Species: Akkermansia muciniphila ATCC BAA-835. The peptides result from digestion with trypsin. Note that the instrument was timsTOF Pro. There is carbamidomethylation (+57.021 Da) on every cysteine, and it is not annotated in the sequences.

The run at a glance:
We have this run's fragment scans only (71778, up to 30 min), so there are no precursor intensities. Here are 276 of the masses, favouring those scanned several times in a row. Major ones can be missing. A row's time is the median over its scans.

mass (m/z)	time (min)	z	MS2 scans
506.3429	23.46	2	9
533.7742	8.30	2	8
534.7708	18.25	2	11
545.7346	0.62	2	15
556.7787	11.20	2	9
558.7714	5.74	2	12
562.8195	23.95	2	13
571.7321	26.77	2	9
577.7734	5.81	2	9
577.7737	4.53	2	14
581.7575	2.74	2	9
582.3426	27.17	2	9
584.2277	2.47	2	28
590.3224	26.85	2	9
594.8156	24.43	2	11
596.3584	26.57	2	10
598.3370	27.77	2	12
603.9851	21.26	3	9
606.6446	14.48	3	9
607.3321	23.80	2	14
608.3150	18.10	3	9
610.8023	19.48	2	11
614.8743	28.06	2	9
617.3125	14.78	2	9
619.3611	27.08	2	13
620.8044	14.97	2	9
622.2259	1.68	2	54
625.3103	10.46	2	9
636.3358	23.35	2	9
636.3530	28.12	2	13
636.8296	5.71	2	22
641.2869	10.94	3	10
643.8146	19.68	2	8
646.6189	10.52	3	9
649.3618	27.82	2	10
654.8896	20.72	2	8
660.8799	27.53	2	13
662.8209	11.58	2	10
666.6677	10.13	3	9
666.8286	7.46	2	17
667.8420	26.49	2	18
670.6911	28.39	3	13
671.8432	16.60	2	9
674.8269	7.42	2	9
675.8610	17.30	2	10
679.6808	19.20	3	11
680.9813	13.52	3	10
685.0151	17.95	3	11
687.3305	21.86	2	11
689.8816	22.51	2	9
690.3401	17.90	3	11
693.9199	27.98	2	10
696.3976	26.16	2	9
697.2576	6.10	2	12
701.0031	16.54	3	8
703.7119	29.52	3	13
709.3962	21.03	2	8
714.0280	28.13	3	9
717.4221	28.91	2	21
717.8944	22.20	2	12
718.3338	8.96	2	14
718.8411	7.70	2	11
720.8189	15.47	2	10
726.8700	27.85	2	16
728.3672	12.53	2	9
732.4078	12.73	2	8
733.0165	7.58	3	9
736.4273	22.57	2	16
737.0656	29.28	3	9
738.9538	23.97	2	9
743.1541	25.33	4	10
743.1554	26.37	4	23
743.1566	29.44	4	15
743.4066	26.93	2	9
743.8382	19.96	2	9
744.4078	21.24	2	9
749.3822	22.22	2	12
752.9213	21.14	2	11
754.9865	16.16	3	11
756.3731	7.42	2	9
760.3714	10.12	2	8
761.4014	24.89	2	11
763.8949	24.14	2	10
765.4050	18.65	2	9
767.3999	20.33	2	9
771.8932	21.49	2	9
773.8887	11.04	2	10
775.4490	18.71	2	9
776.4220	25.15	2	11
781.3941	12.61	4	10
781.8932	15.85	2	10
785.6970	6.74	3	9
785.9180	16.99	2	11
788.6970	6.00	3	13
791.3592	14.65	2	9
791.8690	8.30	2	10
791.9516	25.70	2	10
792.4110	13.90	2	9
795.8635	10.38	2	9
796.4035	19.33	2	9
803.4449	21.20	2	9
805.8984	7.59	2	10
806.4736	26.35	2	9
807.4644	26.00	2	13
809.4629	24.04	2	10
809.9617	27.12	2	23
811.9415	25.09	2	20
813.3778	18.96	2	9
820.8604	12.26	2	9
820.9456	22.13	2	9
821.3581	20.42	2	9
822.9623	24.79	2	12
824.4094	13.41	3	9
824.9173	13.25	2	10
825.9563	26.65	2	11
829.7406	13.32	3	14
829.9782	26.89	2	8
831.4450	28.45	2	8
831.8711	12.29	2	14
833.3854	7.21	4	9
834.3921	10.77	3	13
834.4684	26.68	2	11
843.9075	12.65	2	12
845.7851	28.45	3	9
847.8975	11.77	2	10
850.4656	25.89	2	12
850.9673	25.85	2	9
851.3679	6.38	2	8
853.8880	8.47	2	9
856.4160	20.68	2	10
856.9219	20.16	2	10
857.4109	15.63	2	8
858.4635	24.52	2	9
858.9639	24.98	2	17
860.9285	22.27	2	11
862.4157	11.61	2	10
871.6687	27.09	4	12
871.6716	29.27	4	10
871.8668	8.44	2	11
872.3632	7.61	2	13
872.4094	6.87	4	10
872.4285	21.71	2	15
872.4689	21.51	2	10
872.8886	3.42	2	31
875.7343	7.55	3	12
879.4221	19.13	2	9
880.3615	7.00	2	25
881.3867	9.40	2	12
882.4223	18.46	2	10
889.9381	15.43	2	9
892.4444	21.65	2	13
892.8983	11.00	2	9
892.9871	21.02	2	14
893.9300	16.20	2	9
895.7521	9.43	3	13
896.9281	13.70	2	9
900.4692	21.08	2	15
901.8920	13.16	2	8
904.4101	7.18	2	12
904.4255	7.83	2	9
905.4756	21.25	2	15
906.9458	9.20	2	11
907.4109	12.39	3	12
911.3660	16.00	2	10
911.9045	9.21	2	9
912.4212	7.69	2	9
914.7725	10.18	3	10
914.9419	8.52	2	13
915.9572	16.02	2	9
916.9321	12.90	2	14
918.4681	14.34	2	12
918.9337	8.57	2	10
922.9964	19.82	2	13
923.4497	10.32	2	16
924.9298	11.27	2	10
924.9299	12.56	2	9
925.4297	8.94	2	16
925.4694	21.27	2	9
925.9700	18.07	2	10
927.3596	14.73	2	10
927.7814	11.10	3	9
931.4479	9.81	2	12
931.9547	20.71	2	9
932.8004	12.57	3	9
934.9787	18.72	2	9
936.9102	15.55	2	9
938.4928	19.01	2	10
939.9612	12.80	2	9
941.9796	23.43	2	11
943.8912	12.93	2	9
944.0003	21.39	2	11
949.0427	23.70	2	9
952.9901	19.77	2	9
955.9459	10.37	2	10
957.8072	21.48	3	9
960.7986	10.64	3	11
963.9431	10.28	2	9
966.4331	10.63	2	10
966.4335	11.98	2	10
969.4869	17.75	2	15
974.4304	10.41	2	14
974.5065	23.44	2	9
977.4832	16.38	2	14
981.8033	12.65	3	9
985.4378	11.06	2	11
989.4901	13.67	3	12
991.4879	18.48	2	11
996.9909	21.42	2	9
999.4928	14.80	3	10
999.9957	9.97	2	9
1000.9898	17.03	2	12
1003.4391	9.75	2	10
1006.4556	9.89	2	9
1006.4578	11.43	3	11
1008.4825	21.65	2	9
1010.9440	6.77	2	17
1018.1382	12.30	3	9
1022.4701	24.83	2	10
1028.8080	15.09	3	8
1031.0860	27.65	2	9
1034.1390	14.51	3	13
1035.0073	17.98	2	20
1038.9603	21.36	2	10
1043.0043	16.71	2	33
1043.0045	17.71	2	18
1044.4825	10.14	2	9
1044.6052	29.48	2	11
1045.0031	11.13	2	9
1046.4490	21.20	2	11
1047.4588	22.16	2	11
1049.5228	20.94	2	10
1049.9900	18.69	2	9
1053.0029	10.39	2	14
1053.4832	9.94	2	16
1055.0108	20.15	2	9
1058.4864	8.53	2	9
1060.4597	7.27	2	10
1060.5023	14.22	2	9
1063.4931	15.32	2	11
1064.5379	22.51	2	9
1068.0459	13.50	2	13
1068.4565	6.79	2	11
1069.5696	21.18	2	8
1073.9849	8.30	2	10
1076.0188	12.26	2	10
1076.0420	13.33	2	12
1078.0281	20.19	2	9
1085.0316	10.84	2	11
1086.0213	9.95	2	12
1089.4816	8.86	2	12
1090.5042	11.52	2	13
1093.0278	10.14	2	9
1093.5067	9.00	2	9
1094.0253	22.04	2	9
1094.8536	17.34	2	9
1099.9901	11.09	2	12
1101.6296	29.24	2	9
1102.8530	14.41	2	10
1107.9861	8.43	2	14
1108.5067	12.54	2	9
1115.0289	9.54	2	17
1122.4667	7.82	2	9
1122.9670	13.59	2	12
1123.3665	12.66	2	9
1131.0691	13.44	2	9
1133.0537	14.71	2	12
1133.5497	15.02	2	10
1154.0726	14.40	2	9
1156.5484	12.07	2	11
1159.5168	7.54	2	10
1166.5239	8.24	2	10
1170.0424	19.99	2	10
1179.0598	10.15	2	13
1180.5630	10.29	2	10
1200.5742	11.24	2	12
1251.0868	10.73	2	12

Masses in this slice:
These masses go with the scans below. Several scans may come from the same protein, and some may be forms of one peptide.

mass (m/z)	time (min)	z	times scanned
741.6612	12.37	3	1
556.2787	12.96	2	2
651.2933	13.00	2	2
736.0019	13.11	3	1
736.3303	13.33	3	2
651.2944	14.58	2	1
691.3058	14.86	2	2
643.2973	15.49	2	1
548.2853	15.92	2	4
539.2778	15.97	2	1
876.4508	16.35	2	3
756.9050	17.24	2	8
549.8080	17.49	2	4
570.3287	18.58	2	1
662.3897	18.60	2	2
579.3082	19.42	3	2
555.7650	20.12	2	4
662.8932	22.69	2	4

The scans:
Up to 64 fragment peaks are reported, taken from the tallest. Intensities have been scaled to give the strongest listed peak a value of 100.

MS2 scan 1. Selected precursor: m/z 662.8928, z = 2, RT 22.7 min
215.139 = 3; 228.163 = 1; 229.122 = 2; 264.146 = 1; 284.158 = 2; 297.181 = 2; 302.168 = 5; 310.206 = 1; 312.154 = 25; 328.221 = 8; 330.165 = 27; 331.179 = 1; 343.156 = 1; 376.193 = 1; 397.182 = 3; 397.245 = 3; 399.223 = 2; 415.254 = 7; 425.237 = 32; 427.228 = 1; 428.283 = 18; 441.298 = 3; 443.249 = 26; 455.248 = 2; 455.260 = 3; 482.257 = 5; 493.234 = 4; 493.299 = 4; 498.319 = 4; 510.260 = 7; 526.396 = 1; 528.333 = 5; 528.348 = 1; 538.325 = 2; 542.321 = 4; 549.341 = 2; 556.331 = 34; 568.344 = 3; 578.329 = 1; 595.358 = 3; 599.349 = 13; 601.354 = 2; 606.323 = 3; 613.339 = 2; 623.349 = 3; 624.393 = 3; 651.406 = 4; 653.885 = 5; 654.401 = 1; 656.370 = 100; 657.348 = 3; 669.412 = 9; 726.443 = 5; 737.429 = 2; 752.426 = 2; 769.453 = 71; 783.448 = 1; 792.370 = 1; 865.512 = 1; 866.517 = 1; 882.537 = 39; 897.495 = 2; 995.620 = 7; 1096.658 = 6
Peptide matches:
#1 DITLLLGGNPALK: 99%
Protein: Ferredoxin (Amuc_1611, B2ULY7)
What each peak is: y7 = 656.370, y8 = 769.453, y9 = 882.537, b5 = 556.331, b4-H2O = 425.237, b3 = 330.165, b4 = 443.249, b3-H2O = 312.154, y4 = 428.283, y6 = 599.349, b6 = 669.412, internal ITL = 328.221, y10 = 995.620, a4 = 415.254, y11 = 1096.658, a5 = 528.333, p-H2O(2+) = 653.885, a3 = 302.168, b7 = 726.443, y5 = 542.321, b6-H2O = 651.406, y10(2+) = 498.319, internal IT = 215.139, b5-H2O = 538.325, y8-NH3 = 752.426, b2 = 229.122, b9 = 897.495, b8 = 783.448, y9-NH3 = 865.512

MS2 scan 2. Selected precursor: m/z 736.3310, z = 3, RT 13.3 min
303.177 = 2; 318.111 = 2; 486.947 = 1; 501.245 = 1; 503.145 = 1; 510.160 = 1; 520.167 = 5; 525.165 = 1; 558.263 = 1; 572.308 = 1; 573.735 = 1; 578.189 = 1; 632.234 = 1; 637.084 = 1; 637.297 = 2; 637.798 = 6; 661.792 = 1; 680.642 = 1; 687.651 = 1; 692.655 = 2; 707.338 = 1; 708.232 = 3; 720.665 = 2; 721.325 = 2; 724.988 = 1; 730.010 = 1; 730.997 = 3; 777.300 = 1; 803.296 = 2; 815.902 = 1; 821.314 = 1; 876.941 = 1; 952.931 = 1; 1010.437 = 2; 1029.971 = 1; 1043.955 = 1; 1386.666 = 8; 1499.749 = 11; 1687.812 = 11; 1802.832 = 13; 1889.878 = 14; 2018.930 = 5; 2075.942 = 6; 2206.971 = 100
Peptide matches:
#1 MGESDGMLISADRNPNTN(deam)GAR: 70%
#2 MGESDGMLISADRNPN(deam)TNGAR: 15%
#3 MGESDGMLISADRN(deam)PNTNGAR: 10%
Too few site-determining ions to place the modification firmly.
Protein: Ferredoxin (Amuc_1611, B2ULY7)
What each peak is, assuming the first: p = 2206.971, y18 = 1889.878, y17 = 1802.832, y14 = 1499.749, y16 = 1687.812, y13 = 1386.666, y20 = 2075.942, b5 = 520.167, y19 = 2018.930, b7 = 708.232, b3 = 318.111, y3 = 303.177, y12(2+) = 637.297, y20(3+) = 692.655, b8-H2O = 803.296, b8 = 821.314, y15(2+) = 815.902, y20-NH3(2+) = 1029.971, y5-H2O = 501.245, y10(2+) = 558.263

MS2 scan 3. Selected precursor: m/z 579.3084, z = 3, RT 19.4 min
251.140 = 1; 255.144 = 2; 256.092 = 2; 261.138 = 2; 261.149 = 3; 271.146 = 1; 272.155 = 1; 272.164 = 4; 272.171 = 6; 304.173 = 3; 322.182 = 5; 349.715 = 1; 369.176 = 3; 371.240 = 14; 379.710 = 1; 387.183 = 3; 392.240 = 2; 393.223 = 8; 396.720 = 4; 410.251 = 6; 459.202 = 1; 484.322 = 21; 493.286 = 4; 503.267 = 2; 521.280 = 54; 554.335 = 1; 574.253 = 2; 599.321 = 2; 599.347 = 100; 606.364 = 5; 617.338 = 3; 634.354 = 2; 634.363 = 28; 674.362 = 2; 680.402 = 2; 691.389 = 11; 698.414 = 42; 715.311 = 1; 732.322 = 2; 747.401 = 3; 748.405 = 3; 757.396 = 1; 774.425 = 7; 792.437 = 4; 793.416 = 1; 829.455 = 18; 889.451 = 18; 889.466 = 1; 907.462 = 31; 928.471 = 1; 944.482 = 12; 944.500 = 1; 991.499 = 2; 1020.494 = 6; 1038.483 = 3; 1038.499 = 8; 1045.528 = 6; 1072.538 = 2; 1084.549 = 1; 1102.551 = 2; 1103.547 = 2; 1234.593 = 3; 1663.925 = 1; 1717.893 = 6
Peptide matches:
#1 HLAAQIGTDMVDIVPR: 99%
Protein: Ferredoxin (Amuc_1611, B2ULY7)
What each peak is: y5 = 599.347, b5 = 521.280, y6 = 698.414, b9 = 907.462, b6 = 634.363, y4 = 484.322, b9-H2O = 889.451, y7 = 829.455, y3 = 371.240, y8 = 944.482, b7 = 691.389, b10 = 1038.499, b4 = 393.223, b8-H2O = 774.425, y9 = 1045.528, y2 = 272.171, b10-H2O = 1020.494, b3 = 322.182, b8(2+) = 396.720, b8 = 792.437, a5 = 493.286, b12-H2O = 1234.593, b3-H2O = 304.173, internal IGTD = 387.183, b6-NH3 = 617.338, y10 isotope = 1103.547, b5-H2O = 503.267, y10 = 1102.551, b7-NH3 = 674.362, y11-H2O(2+) = 599.321, y6-H2O = 680.402, y2-NH3 = 255.144, y6(2+) = 349.715, y10-H2O = 1084.549

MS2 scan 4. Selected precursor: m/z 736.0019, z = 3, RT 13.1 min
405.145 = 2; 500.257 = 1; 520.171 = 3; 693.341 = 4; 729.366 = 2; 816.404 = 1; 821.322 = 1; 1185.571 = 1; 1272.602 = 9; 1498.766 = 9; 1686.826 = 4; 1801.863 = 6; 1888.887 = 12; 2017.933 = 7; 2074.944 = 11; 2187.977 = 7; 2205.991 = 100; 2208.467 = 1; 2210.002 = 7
Peptide matches:
#1 MGESDGMLISADRNPNTNGAR: 99%
Protein: Ferredoxin (Amuc_1611, B2ULY7)
What each peak is: p = 2205.991, y18 = 1888.887, y20 = 2074.944, y12 = 1272.602, y14 = 1498.766, y19 = 2017.933, y17 = 1801.863, y16 = 1686.826, y13(2+) = 693.341, b5 = 520.171, b4 = 405.145, y7 = 729.366, y9(2+) = 500.257, y11 = 1185.571, b8 = 821.322

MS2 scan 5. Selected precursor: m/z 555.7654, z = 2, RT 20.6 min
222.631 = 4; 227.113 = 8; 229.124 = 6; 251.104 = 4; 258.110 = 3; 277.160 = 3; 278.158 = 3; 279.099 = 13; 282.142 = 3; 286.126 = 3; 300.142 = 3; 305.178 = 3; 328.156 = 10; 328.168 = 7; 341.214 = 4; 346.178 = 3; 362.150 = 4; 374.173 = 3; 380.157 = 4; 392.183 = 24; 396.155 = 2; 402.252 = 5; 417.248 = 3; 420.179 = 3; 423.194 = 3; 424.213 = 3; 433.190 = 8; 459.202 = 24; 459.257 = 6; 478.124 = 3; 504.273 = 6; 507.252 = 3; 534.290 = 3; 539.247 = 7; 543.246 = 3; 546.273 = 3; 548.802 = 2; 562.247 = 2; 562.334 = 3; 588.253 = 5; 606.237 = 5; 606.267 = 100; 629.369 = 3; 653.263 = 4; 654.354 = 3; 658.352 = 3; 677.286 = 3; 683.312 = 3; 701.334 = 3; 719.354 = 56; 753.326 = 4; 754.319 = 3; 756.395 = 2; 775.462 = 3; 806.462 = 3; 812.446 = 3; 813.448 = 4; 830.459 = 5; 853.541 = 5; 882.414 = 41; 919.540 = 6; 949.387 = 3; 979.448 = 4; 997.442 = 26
Peptide matches:
#1 LDYLFMTAH: 99%
Protein: Ferredoxin (Amuc_1611, B2ULY7)
What each peak is: y5 = 606.267, y6 = 719.354, y7 = 882.414, y8 = 997.442, b3 = 392.183, y4 = 459.202, internal DY = 279.099, y3 = 328.156, y2 = 227.113, internal DYLF = 539.247, y5-H2O = 588.253, internal DY-CO = 251.104, b3-H2O = 374.173, y6-H2O = 701.334

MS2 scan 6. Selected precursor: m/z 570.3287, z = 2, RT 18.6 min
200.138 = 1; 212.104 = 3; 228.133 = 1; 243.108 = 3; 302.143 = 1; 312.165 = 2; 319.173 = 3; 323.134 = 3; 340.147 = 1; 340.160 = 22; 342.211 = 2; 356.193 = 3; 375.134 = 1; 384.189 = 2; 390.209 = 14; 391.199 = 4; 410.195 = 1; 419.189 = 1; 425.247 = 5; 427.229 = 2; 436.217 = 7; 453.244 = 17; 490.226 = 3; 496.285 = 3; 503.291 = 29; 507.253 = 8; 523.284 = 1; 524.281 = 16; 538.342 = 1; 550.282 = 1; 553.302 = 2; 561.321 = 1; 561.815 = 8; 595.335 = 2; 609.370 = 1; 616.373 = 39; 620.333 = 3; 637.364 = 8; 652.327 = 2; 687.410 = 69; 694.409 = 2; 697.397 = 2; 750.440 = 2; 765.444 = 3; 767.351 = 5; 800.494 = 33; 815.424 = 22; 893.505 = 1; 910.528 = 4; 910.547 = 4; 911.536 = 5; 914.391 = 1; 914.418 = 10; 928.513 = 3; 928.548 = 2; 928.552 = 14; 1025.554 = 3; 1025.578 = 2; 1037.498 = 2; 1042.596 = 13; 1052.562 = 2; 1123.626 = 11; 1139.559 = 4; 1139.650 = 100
Peptide matches:
#1 PNQLAIIASGR: 99%
Protein: Ferredoxin (Amuc_1611, B2ULY7)
What each peak is: p = 1139.650, y7 = 687.410, y6 = 616.373, y8 = 800.494, y5 = 503.291, b3 = 340.160, b4 = 453.244, b5 = 524.281, y4 = 390.209, y9 = 928.552, y10 = 1042.596, b5-NH3 = 507.253, p-NH3(2+) = 561.815, b6 = 637.364, b4-NH3 = 436.217, a4 = 425.247, y9-H2O = 910.547, internal NQ = 243.108, internal NQL = 356.193, b3-NH3 = 323.134, a5 = 496.285, y3 = 319.173, b6-NH3 = 620.333, b2 = 212.104, internal NQLA = 427.229, a3 = 312.165, b7 = 750.440, y3-NH3 = 302.143, p-H2O(2+) = 561.321, a6 = 609.370

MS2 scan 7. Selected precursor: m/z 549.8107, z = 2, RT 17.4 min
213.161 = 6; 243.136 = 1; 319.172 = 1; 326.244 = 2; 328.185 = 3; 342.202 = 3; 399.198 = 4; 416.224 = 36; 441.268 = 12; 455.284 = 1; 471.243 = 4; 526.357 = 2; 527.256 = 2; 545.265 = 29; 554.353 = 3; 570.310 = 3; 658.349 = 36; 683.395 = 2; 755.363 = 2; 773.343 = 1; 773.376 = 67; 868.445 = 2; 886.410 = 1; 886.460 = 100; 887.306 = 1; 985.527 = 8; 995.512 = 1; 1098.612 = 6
Peptide matches:
#1 LVLDIEPGSR: 99%
Protein: Ferredoxin (Amuc_1611, B2ULY7)
What each peak is: y8 = 886.460, y7 = 773.376, y6 = 658.349, y4 = 416.224, y5 = 545.265, b4 = 441.268, y9 = 985.527, b2 = 213.161, p = 1098.612, y4-NH3 = 399.198, internal LDIE = 471.243, internal LDI = 342.202, b5 = 554.353, internal VLD = 328.185, b3 = 326.244, a5 = 526.357, y5-H2O = 527.256, b6 = 683.395, y8-H2O = 868.445, y7-H2O = 755.363, y3 = 319.172

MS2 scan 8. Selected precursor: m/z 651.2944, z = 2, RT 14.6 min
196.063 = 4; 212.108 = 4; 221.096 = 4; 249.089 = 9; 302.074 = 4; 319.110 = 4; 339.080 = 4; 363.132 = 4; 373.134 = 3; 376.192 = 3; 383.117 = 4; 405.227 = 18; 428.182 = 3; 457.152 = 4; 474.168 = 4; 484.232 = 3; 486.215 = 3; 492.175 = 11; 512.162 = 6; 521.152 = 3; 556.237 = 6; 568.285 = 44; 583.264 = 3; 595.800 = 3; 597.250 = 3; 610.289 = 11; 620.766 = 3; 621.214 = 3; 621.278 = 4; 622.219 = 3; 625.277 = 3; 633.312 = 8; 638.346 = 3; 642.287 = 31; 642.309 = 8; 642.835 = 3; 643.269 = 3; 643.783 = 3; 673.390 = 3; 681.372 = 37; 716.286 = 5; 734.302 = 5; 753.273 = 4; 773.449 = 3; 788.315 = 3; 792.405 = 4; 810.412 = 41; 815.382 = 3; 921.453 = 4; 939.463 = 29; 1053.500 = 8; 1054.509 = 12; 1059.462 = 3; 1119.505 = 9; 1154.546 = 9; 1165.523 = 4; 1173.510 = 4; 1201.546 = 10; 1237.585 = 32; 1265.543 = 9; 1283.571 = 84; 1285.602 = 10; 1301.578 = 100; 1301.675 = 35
Peptide matches:
#1 M(ox)TNEELYMVR: 99%
Protein: Ferredoxin (Amuc_1611, B2ULY7)
What each peak is: p = 1301.578, y4 = 568.285, y6 = 810.412, y5 = 681.372, p-H2O(2+) = 642.287, y7 = 939.463, y3 = 405.227, b4 = 492.175, y9 = 1154.546, b2 = 249.089, y8 = 1053.500, b6-H2O = 716.286, b6 = 734.302, b3 = 363.132, y6-H2O = 792.405, b4-H2O = 474.168, y7-H2O = 921.453, a2 = 221.096, b5 = 621.214, internal NEEL = 486.215, internal NEE = 373.134

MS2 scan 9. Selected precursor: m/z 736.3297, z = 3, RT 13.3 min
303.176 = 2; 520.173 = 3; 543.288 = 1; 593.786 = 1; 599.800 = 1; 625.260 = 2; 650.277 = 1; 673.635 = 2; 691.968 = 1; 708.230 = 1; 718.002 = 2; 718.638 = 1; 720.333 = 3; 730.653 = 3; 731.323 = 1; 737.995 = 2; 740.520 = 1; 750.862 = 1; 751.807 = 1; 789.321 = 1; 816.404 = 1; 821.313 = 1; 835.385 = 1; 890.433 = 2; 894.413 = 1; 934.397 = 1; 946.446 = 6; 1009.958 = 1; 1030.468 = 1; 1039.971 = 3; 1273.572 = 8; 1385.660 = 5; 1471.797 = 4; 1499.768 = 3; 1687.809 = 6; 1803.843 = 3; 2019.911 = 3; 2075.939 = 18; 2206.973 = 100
Compared with scan 4, this peptide measures about 0.98 Da heavier. Shared peaks include that scan's b5 and b8. Shifted by that mass: that scan's y12 to 1273.572, y16 to 1687.809, y20 to 2075.939.
Peptide matches:
#1 MGESDGMLISADRNPNTN(deam)GAR: 70%
#2 MGESDGMLISADRNPN(deam)TNGAR: 10%
#3 MGESDGMLISADRN(deam)PNTNGAR: 10%
Too few site-determining ions to place the modification firmly.
Protein: Ferredoxin (Amuc_1611, B2ULY7)
What each peak is, assuming the first: p = 2206.973, y20 = 2075.939, y12 = 1273.572, y16 = 1687.809, b5 = 520.173, p-NH3(3+) = 730.653, y3 = 303.176, b8 = 821.313, b7 = 708.230, b9 = 934.397, y19(2+) = 1009.958

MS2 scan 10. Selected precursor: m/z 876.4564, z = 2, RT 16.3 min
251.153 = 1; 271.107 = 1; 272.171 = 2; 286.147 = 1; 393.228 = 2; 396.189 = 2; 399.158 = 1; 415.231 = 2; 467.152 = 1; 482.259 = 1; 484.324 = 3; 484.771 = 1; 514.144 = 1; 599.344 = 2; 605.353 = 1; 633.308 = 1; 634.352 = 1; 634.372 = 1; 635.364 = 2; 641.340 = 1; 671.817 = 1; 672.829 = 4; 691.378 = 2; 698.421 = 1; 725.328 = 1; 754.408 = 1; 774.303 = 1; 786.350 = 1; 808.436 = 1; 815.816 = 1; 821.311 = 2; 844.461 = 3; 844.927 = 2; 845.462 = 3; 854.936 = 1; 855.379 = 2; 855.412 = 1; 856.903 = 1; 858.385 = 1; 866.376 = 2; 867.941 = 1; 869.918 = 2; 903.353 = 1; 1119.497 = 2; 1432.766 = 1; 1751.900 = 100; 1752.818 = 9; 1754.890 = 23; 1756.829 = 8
Against scan 3, this peptide measures about 15.99 Da heavier. Recurring here: that scan's b4, b6, b7, y2, y4, y5 and y6. Moved by the same mass: that scan's y7 to 845.462.
Peptide matches:
#1 HLAAQIGTDM(ox)VDIVPR: 90%
Protein: Ferredoxin (Amuc_1611, B2ULY7)
What each peak is: y7 = 845.462, p-CH4SO(2+) = 844.461, y4 = 484.324, b4 = 393.228, b7 = 691.378, y2 = 272.171, y5 = 599.344, b2 = 251.153, y6 = 698.421, p-NH3(2+) = 867.941, b6 = 634.372

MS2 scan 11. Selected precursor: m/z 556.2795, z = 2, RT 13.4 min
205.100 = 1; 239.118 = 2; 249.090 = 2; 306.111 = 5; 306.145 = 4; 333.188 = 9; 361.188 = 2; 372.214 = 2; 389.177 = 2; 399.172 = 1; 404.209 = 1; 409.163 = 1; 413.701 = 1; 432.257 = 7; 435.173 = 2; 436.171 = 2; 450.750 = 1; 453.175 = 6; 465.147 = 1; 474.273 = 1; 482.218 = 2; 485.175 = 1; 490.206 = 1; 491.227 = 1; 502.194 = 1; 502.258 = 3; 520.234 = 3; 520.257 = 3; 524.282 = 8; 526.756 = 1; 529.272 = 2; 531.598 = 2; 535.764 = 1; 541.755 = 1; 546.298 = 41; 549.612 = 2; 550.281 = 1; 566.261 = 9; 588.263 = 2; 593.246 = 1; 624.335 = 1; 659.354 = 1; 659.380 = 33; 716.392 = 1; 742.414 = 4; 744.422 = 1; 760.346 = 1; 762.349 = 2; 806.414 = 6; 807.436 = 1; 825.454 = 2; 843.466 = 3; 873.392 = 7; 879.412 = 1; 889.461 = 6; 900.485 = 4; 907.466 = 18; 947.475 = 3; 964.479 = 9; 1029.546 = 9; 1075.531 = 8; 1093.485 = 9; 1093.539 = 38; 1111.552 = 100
Peptide matches:
#1 FGTM(ox)INVTGR: 99%
Protein: Ferredoxin (Amuc_1611, B2ULY7)
What each peak is: p = 1111.552, y5 = 546.298, y6 = 659.380, y8 = 907.466, y3 = 333.188, b5 = 566.261, y9 = 964.479, p-CH4SO(2+) = 524.282, y4 = 432.257, b4 = 453.175, y7 = 806.414, y8-H2O = 889.461, internal GTM(ox) = 306.111, b3 = 306.145, y9-CH4SO = 900.485, y7-CH4SO = 742.414, y8-CH4SO = 843.466, y9-NH3 = 947.475, y5-NH3 = 529.272, b4-H2O = 435.173, b7-NH3 = 762.349, b2 = 205.100

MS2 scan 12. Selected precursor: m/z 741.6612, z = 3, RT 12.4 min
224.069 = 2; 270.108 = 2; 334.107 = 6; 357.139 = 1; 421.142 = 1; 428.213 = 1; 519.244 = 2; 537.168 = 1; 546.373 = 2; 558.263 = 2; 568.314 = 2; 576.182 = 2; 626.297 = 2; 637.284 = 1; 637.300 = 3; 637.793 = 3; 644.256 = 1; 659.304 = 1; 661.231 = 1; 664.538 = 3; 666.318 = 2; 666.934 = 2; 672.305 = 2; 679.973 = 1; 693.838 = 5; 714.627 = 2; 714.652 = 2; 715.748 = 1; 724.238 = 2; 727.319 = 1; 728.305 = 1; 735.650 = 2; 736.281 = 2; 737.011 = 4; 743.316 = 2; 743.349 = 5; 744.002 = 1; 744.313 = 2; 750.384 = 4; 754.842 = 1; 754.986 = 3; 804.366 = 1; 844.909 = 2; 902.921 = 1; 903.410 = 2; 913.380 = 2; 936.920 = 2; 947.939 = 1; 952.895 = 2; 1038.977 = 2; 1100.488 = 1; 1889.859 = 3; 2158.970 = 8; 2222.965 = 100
Peptide matches:
#1 M(ox)GESDGMLISADRNPNTN(deam)GAR: 75%
Protein: Ferredoxin (Amuc_1611, B2ULY7), if the peptide is right
What each peak is: b3 = 334.107, y13(2+) = 693.838, y14(2+) = 750.384, y12(2+) = 637.300, y18 = 1889.859, p-H2O(3+) = 735.650, b17(2+) = 903.410, y10(2+) = 558.263, y5 = 519.244, y18-NH3(2+) = 936.920, b3-CH4SO = 270.108, b7 = 724.238, b4 = 421.142, b4-CH4SO = 357.139

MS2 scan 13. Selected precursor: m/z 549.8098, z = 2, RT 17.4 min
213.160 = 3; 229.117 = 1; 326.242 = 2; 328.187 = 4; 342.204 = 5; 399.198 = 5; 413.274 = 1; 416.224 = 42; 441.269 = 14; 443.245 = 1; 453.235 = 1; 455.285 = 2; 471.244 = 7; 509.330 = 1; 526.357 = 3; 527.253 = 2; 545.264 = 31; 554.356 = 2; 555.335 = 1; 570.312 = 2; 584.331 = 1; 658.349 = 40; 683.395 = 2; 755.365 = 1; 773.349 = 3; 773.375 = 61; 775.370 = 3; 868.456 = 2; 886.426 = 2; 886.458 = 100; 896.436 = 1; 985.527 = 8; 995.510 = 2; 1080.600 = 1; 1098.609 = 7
Same precursor as scan 7 and at about the same time. The peaks in common include scan 7's b5, b6, y4, y5, y6, y7, y8 and y9.
Peptide matches:
#1 LVLDIEPGSR: 99%
Protein: Ferredoxin (Amuc_1611, B2ULY7)
What each peak is: y8 = 886.458, y7 = 773.375, y4 = 416.224, y6 = 658.349, y5 = 545.264, b4 = 441.269, y9 = 985.527, p = 1098.609, internal LDIE = 471.244, y4-NH3 = 399.198, internal LDI = 342.204, internal VLD = 328.187, a5 = 526.357, b2 = 213.160, b6 = 683.395, y5-H2O = 527.253, b5 = 554.356, b3 = 326.242, y8-H2O = 868.456, y7-H2O = 755.365, internal LD = 229.117, a4 = 413.274

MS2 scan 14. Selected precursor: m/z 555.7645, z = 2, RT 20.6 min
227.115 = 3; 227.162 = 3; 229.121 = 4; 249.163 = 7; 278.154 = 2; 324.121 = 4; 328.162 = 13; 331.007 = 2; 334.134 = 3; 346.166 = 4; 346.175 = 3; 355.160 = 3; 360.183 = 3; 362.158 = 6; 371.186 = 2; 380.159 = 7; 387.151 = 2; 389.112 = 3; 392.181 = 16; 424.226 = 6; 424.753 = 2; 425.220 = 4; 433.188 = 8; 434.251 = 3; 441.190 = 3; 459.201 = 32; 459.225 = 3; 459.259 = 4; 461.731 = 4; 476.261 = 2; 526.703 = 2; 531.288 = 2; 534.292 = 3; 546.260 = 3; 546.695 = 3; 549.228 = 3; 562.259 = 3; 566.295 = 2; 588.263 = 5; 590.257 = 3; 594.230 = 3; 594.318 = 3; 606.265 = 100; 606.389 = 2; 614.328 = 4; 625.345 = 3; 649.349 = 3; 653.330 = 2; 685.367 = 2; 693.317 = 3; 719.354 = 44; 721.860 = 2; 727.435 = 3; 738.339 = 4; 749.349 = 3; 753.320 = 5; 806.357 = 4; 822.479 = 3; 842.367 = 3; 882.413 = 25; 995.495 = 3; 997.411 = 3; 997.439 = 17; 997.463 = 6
The same precursor as scan 5 and at about the same time. Recurring here: that scan's b3, y2, y3, y4, y5, y6, y7 and y8.
Peptide matches:
#1 LDYLFMTAH: 99%
Protein: Ferredoxin (Amuc_1611, B2ULY7)
What each peak is: y5 = 606.265, y6 = 719.354, y4 = 459.201, y7 = 882.413, y8 = 997.439, b3 = 392.181, y3 = 328.162, y5-H2O = 588.263, b2 = 229.121, y6(2+) = 360.183, y2 = 227.115, y4-H2O = 441.190

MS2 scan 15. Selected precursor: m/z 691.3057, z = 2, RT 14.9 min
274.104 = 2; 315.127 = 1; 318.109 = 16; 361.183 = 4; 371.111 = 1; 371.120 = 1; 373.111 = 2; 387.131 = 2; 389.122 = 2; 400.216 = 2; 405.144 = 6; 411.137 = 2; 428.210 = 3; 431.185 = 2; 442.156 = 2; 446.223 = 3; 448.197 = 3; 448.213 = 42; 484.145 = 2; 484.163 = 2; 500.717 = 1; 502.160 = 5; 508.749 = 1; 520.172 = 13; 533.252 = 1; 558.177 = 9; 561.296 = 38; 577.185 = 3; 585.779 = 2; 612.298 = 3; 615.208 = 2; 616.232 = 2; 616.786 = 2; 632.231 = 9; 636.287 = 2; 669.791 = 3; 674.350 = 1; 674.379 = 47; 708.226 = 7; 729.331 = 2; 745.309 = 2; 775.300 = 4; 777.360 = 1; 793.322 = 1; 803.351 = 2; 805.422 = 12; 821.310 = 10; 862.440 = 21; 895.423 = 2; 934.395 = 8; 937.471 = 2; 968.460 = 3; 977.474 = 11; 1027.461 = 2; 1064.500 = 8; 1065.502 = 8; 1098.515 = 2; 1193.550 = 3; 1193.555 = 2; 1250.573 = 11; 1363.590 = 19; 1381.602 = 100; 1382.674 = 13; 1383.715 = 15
Against scan 4, the neutral mass is about 824.39 Da lighter. Recurring here: scan 4's b4, b5 and b8. Shifted by that mass: that scan's y11 to 361.183 (y3 here), y12 to 448.213 (y4 here), y14 to 674.379 (y6 here), y16 to 862.440 (y8 here), y17 to 977.474 (y9 here).
Peptide matches:
#1 MGESDGMLISADR: 99%
Protein: Ferredoxin (Amuc_1611, B2ULY7)
What each peak is: p = 1381.602, y6 = 674.379, y4 = 448.213, y5 = 561.296, y8 = 862.440, b3 = 318.109, b5 = 520.172, y7 = 805.422, y9 = 977.474, y12 = 1250.573, b8 = 821.310, y10 isotope = 1065.502, y10 = 1064.500, b9 = 934.395, b7 = 708.226, b4 = 405.144, b5-H2O = 502.160, y3 = 361.183, y11 = 1193.550, b6 = 577.185, y4-NH3 = 431.185, b4-H2O = 387.131, internal GES = 274.104, y12-H2O(2+) = 616.786, a8 = 793.322

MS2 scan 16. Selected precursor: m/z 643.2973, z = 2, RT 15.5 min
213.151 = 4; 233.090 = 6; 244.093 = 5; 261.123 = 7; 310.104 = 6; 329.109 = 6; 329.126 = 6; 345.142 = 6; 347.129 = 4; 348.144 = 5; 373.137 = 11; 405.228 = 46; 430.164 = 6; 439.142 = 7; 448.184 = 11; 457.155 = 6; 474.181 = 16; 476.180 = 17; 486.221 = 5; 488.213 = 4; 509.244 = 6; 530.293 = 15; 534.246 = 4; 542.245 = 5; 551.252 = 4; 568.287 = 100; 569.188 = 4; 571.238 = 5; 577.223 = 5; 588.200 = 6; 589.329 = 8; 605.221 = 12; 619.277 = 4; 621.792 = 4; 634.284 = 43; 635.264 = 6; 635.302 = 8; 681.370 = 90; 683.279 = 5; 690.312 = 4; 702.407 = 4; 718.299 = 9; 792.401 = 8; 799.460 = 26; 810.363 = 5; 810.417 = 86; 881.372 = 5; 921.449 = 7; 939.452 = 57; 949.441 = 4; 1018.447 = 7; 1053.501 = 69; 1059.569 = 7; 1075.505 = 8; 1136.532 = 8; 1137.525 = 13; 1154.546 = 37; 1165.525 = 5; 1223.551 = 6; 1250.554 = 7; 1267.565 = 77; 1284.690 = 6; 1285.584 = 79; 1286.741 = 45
Against scan 8, the neutral mass is about 15.99 Da lighter. Recurring here: scan 8's y3, y4, y5, y6, y7, y8 and y9. Moved by the same mass: that scan's b4 to 476.180, b5 to 605.221, b6 to 718.299.
Peptide matches:
#1 MTNEELYMVR: 99%
Protein: Ferredoxin (Amuc_1611, B2ULY7)
What each peak is: y4 = 568.287, y5 = 681.370, y6 = 810.417, p = 1285.584, y8 = 1053.501, y7 = 939.452, y3 = 405.228, p-H2O(2+) = 634.284, y9 = 1154.546, b4 = 476.180, internal TNEE = 474.181, y9-NH3 = 1137.525, b5 = 605.221, a4 = 448.184, internal NEE = 373.137, b6 = 718.299, y6-H2O = 792.401, y9-H2O = 1136.532, y7-H2O = 921.449, b5-NH3 = 588.200, internal TNE = 345.142, b3-H2O = 329.126, b7 = 881.372, internal NE = 244.093, a5 = 577.223, internal NEEL = 486.221, a6 = 690.312

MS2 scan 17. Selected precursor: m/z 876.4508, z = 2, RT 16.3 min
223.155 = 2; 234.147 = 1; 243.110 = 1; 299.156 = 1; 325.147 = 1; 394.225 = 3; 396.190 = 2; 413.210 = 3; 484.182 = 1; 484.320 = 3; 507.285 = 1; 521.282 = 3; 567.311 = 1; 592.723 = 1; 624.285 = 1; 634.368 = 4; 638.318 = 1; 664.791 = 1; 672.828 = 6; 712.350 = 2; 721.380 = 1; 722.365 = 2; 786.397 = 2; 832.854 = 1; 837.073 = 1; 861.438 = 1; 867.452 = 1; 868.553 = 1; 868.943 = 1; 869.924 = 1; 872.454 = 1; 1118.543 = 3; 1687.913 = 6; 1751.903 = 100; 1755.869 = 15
Compared with scan 3, this peptide measures about 15.98 Da heavier. The peaks in common include scan 3's b5, b6 and y4. Shifted by that mass: scan 3's y10 to 1118.543.
Peptide matches:
#1 HLAAQIGTDM(ox)VDIVPR: 60%
Protein: Ferredoxin (Amuc_1611, B2ULY7), if the peptide is right
What each peak is: p = 1751.903, b6 = 634.368, y10 = 1118.543, y4 = 484.320, b5 = 521.282, a2 = 223.155, p-H2O(2+) = 867.452

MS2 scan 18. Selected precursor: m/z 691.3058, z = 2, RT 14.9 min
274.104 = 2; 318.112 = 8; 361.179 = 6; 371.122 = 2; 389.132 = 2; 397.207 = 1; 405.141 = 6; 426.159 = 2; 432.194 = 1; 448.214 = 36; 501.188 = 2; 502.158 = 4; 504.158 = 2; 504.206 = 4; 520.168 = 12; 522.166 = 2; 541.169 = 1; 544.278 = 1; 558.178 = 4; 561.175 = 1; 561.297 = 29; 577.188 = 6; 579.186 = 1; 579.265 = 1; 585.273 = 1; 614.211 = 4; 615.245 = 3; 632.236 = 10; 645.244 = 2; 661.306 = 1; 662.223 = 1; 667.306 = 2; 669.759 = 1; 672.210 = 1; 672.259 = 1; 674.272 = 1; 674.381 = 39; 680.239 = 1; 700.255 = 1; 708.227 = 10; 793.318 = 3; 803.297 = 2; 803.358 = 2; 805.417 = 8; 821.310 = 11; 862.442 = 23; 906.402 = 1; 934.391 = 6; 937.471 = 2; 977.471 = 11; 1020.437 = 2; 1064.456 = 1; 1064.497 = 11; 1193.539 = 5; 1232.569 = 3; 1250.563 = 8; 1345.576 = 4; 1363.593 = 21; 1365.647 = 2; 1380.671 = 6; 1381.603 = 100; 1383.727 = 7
The same precursor as scan 15 and at about the same time. Shared peaks include scan 15's y5, y6, y7, y8, y9, y10, y11 and y12.
Peptide matches:
#1 MGESDGMLISADR: 99%
Protein: Ferredoxin (Amuc_1611, B2ULY7)
What each peak is: p = 1381.603, y6 = 674.381, y4 = 448.214, y5 = 561.297, y8 = 862.442, b5 = 520.168, y9 = 977.471, y10 = 1064.497, b8 = 821.310, b7 = 708.227, b3 = 318.112, y7 = 805.417, y12 = 1250.563, b4 = 405.141, b6 = 577.188, y3 = 361.179, b9 = 934.391, y11 = 1193.539, b5-H2O = 502.158, a8 = 793.318, b8-H2O = 803.297, internal GES = 274.104, a9 = 906.402

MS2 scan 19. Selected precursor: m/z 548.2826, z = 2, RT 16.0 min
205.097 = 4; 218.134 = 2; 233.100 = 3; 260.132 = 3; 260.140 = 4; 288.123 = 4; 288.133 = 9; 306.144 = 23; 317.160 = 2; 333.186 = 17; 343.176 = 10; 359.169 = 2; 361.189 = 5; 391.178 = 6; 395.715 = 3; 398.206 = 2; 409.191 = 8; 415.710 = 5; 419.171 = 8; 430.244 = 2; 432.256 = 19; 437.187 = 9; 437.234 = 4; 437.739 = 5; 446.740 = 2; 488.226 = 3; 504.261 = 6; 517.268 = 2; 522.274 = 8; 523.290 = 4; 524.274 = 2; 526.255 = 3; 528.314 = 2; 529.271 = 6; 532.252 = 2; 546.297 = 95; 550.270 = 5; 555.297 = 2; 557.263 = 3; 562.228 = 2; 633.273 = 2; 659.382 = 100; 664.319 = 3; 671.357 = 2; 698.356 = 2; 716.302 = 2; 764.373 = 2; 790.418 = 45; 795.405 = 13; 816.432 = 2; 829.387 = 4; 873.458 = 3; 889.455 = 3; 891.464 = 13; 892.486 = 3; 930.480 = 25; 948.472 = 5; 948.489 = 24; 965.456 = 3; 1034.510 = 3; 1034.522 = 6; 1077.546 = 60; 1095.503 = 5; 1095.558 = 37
Compared with scan 11, this peptide measures about 15.99 Da lighter. The peaks in common include that scan's b2, b3, y3, y4, y5 and y6. Moved by the same mass: that scan's b4 to 437.187, b5 to 550.270, y7 to 790.418, y8 to 891.464, y9 to 948.489.
Peptide matches:
#1 FGTMINVTGR: 99%
Protein: Ferredoxin (Amuc_1611, B2ULY7)
What each peak is: y6 = 659.382, y5 = 546.297, y7 = 790.418, p = 1095.558, y9-H2O = 930.480, y9 = 948.489, b3 = 306.144, y4 = 432.256, y3 = 333.186, y8 = 891.464, b3-H2O = 288.133, b4 = 437.187, a4 = 409.191, a5 = 522.274, b4-H2O = 419.171, y5-NH3 = 529.271, b5 = 550.270, y8-H2O(2+) = 437.234, b2 = 205.097, y7(2+) = 395.715, y8-H2O = 873.458, b6 = 664.319, b5-H2O = 532.252

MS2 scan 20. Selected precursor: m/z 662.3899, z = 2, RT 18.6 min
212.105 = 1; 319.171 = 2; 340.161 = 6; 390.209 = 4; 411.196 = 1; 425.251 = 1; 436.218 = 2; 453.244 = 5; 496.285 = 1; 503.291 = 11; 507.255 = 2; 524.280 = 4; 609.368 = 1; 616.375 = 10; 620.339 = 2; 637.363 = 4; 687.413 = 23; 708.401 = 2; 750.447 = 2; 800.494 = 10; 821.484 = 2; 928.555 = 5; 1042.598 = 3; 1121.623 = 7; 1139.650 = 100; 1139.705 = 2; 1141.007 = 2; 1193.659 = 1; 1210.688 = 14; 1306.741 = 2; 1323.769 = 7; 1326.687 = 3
Against scan 6, the neutral mass is about 184.12 Da heavier. The peaks in common include that scan's y3, y4, y5, y6, y7, y8, y9 and y10. Shifted by that mass: that scan's b3 to 524.280 (b5 here), b4 to 637.363 (b6 here), b5 to 708.401 (b7 here), b6 to 821.484 (b8 here).
Peptide matches:
#1 IAPNQLAIIASGR: 99%
Protein: Ferredoxin (Amuc_1611, B2ULY7)
What each peak is: y11 = 1139.650, y7 = 687.413, y12 = 1210.688, y5 = 503.291, y6 = 616.375, y8 = 800.494, p = 1323.769, internal PNQ = 340.161, internal PNQL = 453.244, y9 = 928.555, b6 = 637.363, b5 = 524.280, y4 = 390.209, y10 = 1042.598, b5-NH3 = 507.255, b6-NH3 = 620.339, y3 = 319.171, b8 = 821.484, b7 = 708.401, a6 = 609.368, a5 = 496.285, y12-NH3 = 1193.659, internal APNQ = 411.196

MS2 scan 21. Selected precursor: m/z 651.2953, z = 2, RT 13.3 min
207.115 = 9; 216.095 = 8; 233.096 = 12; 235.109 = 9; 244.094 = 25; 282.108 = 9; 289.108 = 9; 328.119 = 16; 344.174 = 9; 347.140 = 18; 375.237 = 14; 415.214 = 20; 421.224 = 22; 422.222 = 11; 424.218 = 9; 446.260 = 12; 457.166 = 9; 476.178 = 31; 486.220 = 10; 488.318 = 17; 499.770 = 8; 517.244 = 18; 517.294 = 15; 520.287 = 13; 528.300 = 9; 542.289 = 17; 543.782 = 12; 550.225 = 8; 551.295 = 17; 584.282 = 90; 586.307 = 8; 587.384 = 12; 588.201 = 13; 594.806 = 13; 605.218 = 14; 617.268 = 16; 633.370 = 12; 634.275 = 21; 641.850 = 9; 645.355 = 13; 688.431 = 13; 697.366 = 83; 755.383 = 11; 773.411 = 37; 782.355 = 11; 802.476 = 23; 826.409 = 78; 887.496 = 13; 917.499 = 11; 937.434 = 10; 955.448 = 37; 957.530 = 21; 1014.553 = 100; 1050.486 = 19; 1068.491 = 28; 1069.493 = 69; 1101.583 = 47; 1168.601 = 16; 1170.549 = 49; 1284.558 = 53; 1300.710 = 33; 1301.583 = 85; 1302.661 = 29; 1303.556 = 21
Relative to scan 16, the neutral mass is about 16.00 Da heavier. Recurring here: that scan's b4 and b5. Moved by the same mass: scan 16's y3 to 421.224, y4 to 584.282, y5 to 697.366, y6 to 826.409, y7 to 955.448.
Peptide matches:
#1 MTNEELYM(ox)VR: 99%
Protein: Ferredoxin (Amuc_1611, B2ULY7)
What each peak is: y4 = 584.282, p = 1301.583, y5 = 697.366, y6 = 826.409, y8 = 1069.493, y9 = 1170.549, y7 = 955.448, b4 = 476.178, y3 = 421.224, b3 = 347.140, b5 = 605.218, y4-CH4SO = 520.287, b5-NH3 = 588.201, b2 = 233.096, y5-CH4SO = 633.370, internal NEEL = 486.220, y7-H2O = 937.434
Further peaks fit a co-eluting peptide: ITEALQQAGLEK [z=2] - b4 = 415.214, y4 = 446.260, y5 = 517.294, b5 = 528.300, y6 = 645.355, y7 = 773.411, y9 = 957.530

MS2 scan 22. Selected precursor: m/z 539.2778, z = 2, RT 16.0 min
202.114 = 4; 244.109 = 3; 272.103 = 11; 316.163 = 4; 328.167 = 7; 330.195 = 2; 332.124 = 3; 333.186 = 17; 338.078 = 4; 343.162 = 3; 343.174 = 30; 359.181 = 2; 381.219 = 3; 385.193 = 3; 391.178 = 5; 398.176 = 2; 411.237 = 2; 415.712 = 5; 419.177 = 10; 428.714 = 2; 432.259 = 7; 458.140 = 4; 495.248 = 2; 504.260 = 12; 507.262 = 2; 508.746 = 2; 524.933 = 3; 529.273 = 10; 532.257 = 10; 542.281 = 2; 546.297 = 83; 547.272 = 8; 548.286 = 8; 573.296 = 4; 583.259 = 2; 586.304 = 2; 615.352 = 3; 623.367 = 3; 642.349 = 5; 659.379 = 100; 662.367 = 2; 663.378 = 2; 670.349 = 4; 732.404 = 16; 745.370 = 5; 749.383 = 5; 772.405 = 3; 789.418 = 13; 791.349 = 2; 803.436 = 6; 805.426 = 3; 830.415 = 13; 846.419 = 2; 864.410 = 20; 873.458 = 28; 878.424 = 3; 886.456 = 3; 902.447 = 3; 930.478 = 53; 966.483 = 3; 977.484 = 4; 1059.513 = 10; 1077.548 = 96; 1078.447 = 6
Relative to scan 19, this peptide measures about 18.01 Da lighter. The peaks in common include that scan's y3, y4, y5 and y6. Shifted by that mass: that scan's b4 to 419.177, b5 to 532.257, y8 to 873.458, y9 to 930.478.
Peptide matches:
#1 FGT(-h2o)MINVTGR: 85%
Protein: Ferredoxin (Amuc_1611, B2ULY7)
What each peak is: y6 = 659.379, p = 1077.548, y5 = 546.297, y9 = 930.478, y8 = 873.458, y3 = 333.186, a5 = 504.260, internal GT(-h2o)M = 272.103, b4 = 419.177, y5-NH3 = 529.273, b5 = 532.257, y4 = 432.259, internal T(-h2o)MI = 328.167, a4 = 391.178, b7 = 745.370, y6-NH3 = 642.349, y3-NH3 = 316.163, y7-H2O = 772.405, b8 = 846.419, y8-NH3(2+) = 428.714, y6(2+) = 330.195

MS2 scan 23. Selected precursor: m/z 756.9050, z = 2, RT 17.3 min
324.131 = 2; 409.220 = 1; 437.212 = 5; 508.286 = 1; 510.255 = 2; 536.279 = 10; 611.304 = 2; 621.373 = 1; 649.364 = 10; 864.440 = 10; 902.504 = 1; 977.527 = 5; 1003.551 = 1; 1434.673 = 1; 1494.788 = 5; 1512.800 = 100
Peptide matches:
#1 HADLVLPGVTYAEK: 90%
Protein: Ferredoxin (Amuc_1611, B2ULY7)
What each peak is: p = 1512.800, b5 = 536.279, b6 = 649.364, y8 = 864.440, b4 = 437.212, y9 = 977.527, y5 = 611.304, b3 = 324.131, y4 = 510.255, a5 = 508.286, a4 = 409.220, b9 = 902.504, a6 = 621.373, b10 = 1003.551

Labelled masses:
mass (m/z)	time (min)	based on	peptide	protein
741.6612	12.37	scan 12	M(ox)GESDGMLISADRNPNTN(deam)GAR (uncertain)	Ferredoxin (B2ULY7), if the peptide is right
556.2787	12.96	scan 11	FGTM(ox)INVTGR	Ferredoxin (B2ULY7)
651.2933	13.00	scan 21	MTNEELYM(ox)VR	Ferredoxin (B2ULY7)
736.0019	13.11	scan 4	MGESDGMLISADRNPNTNGAR	Ferredoxin (B2ULY7)
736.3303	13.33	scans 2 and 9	MGESDGMLISADRNPNTN(deam)GAR (site uncertain)	Ferredoxin (B2ULY7)
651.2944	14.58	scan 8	M(ox)TNEELYMVR	Ferredoxin (B2ULY7)
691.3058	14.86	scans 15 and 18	MGESDGMLISADR	Ferredoxin (B2ULY7)
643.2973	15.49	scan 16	MTNEELYMVR	Ferredoxin (B2ULY7)
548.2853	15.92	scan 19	FGTMINVTGR	Ferredoxin (B2ULY7)
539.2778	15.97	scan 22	FGT(-h2o)MINVTGR	Ferredoxin (B2ULY7)
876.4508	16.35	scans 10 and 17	HLAAQIGTDM(ox)VDIVPR	Ferredoxin (B2ULY7)
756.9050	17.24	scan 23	HADLVLPGVTYAEK	Ferredoxin (B2ULY7)
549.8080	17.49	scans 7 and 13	LVLDIEPGSR	Ferredoxin (B2ULY7)
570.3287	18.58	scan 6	PNQLAIIASGR	Ferredoxin (B2ULY7)
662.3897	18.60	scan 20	IAPNQLAIIASGR	Ferredoxin (B2ULY7)
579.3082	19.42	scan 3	HLAAQIGTDMVDIVPR	Ferredoxin (B2ULY7)
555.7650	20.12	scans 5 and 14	LDYLFMTAH	Ferredoxin (B2ULY7)
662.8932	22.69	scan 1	DITLLLGGNPALK	Ferredoxin (B2ULY7)

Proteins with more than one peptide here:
- Scans 1, 2, 3, 4, 5, 6, 7, 8, 9, 10, 11, 13, 14, 15, 16, 18, 19, 20, 21, 22 and 23: 11 peptides of Ferredoxin (Amuc_1611, B2ULY7). These scans cover residues 327-396, 434-442, 450-473 and 496-508 of its 560 residues. Scans 12 and 17 may belong here too.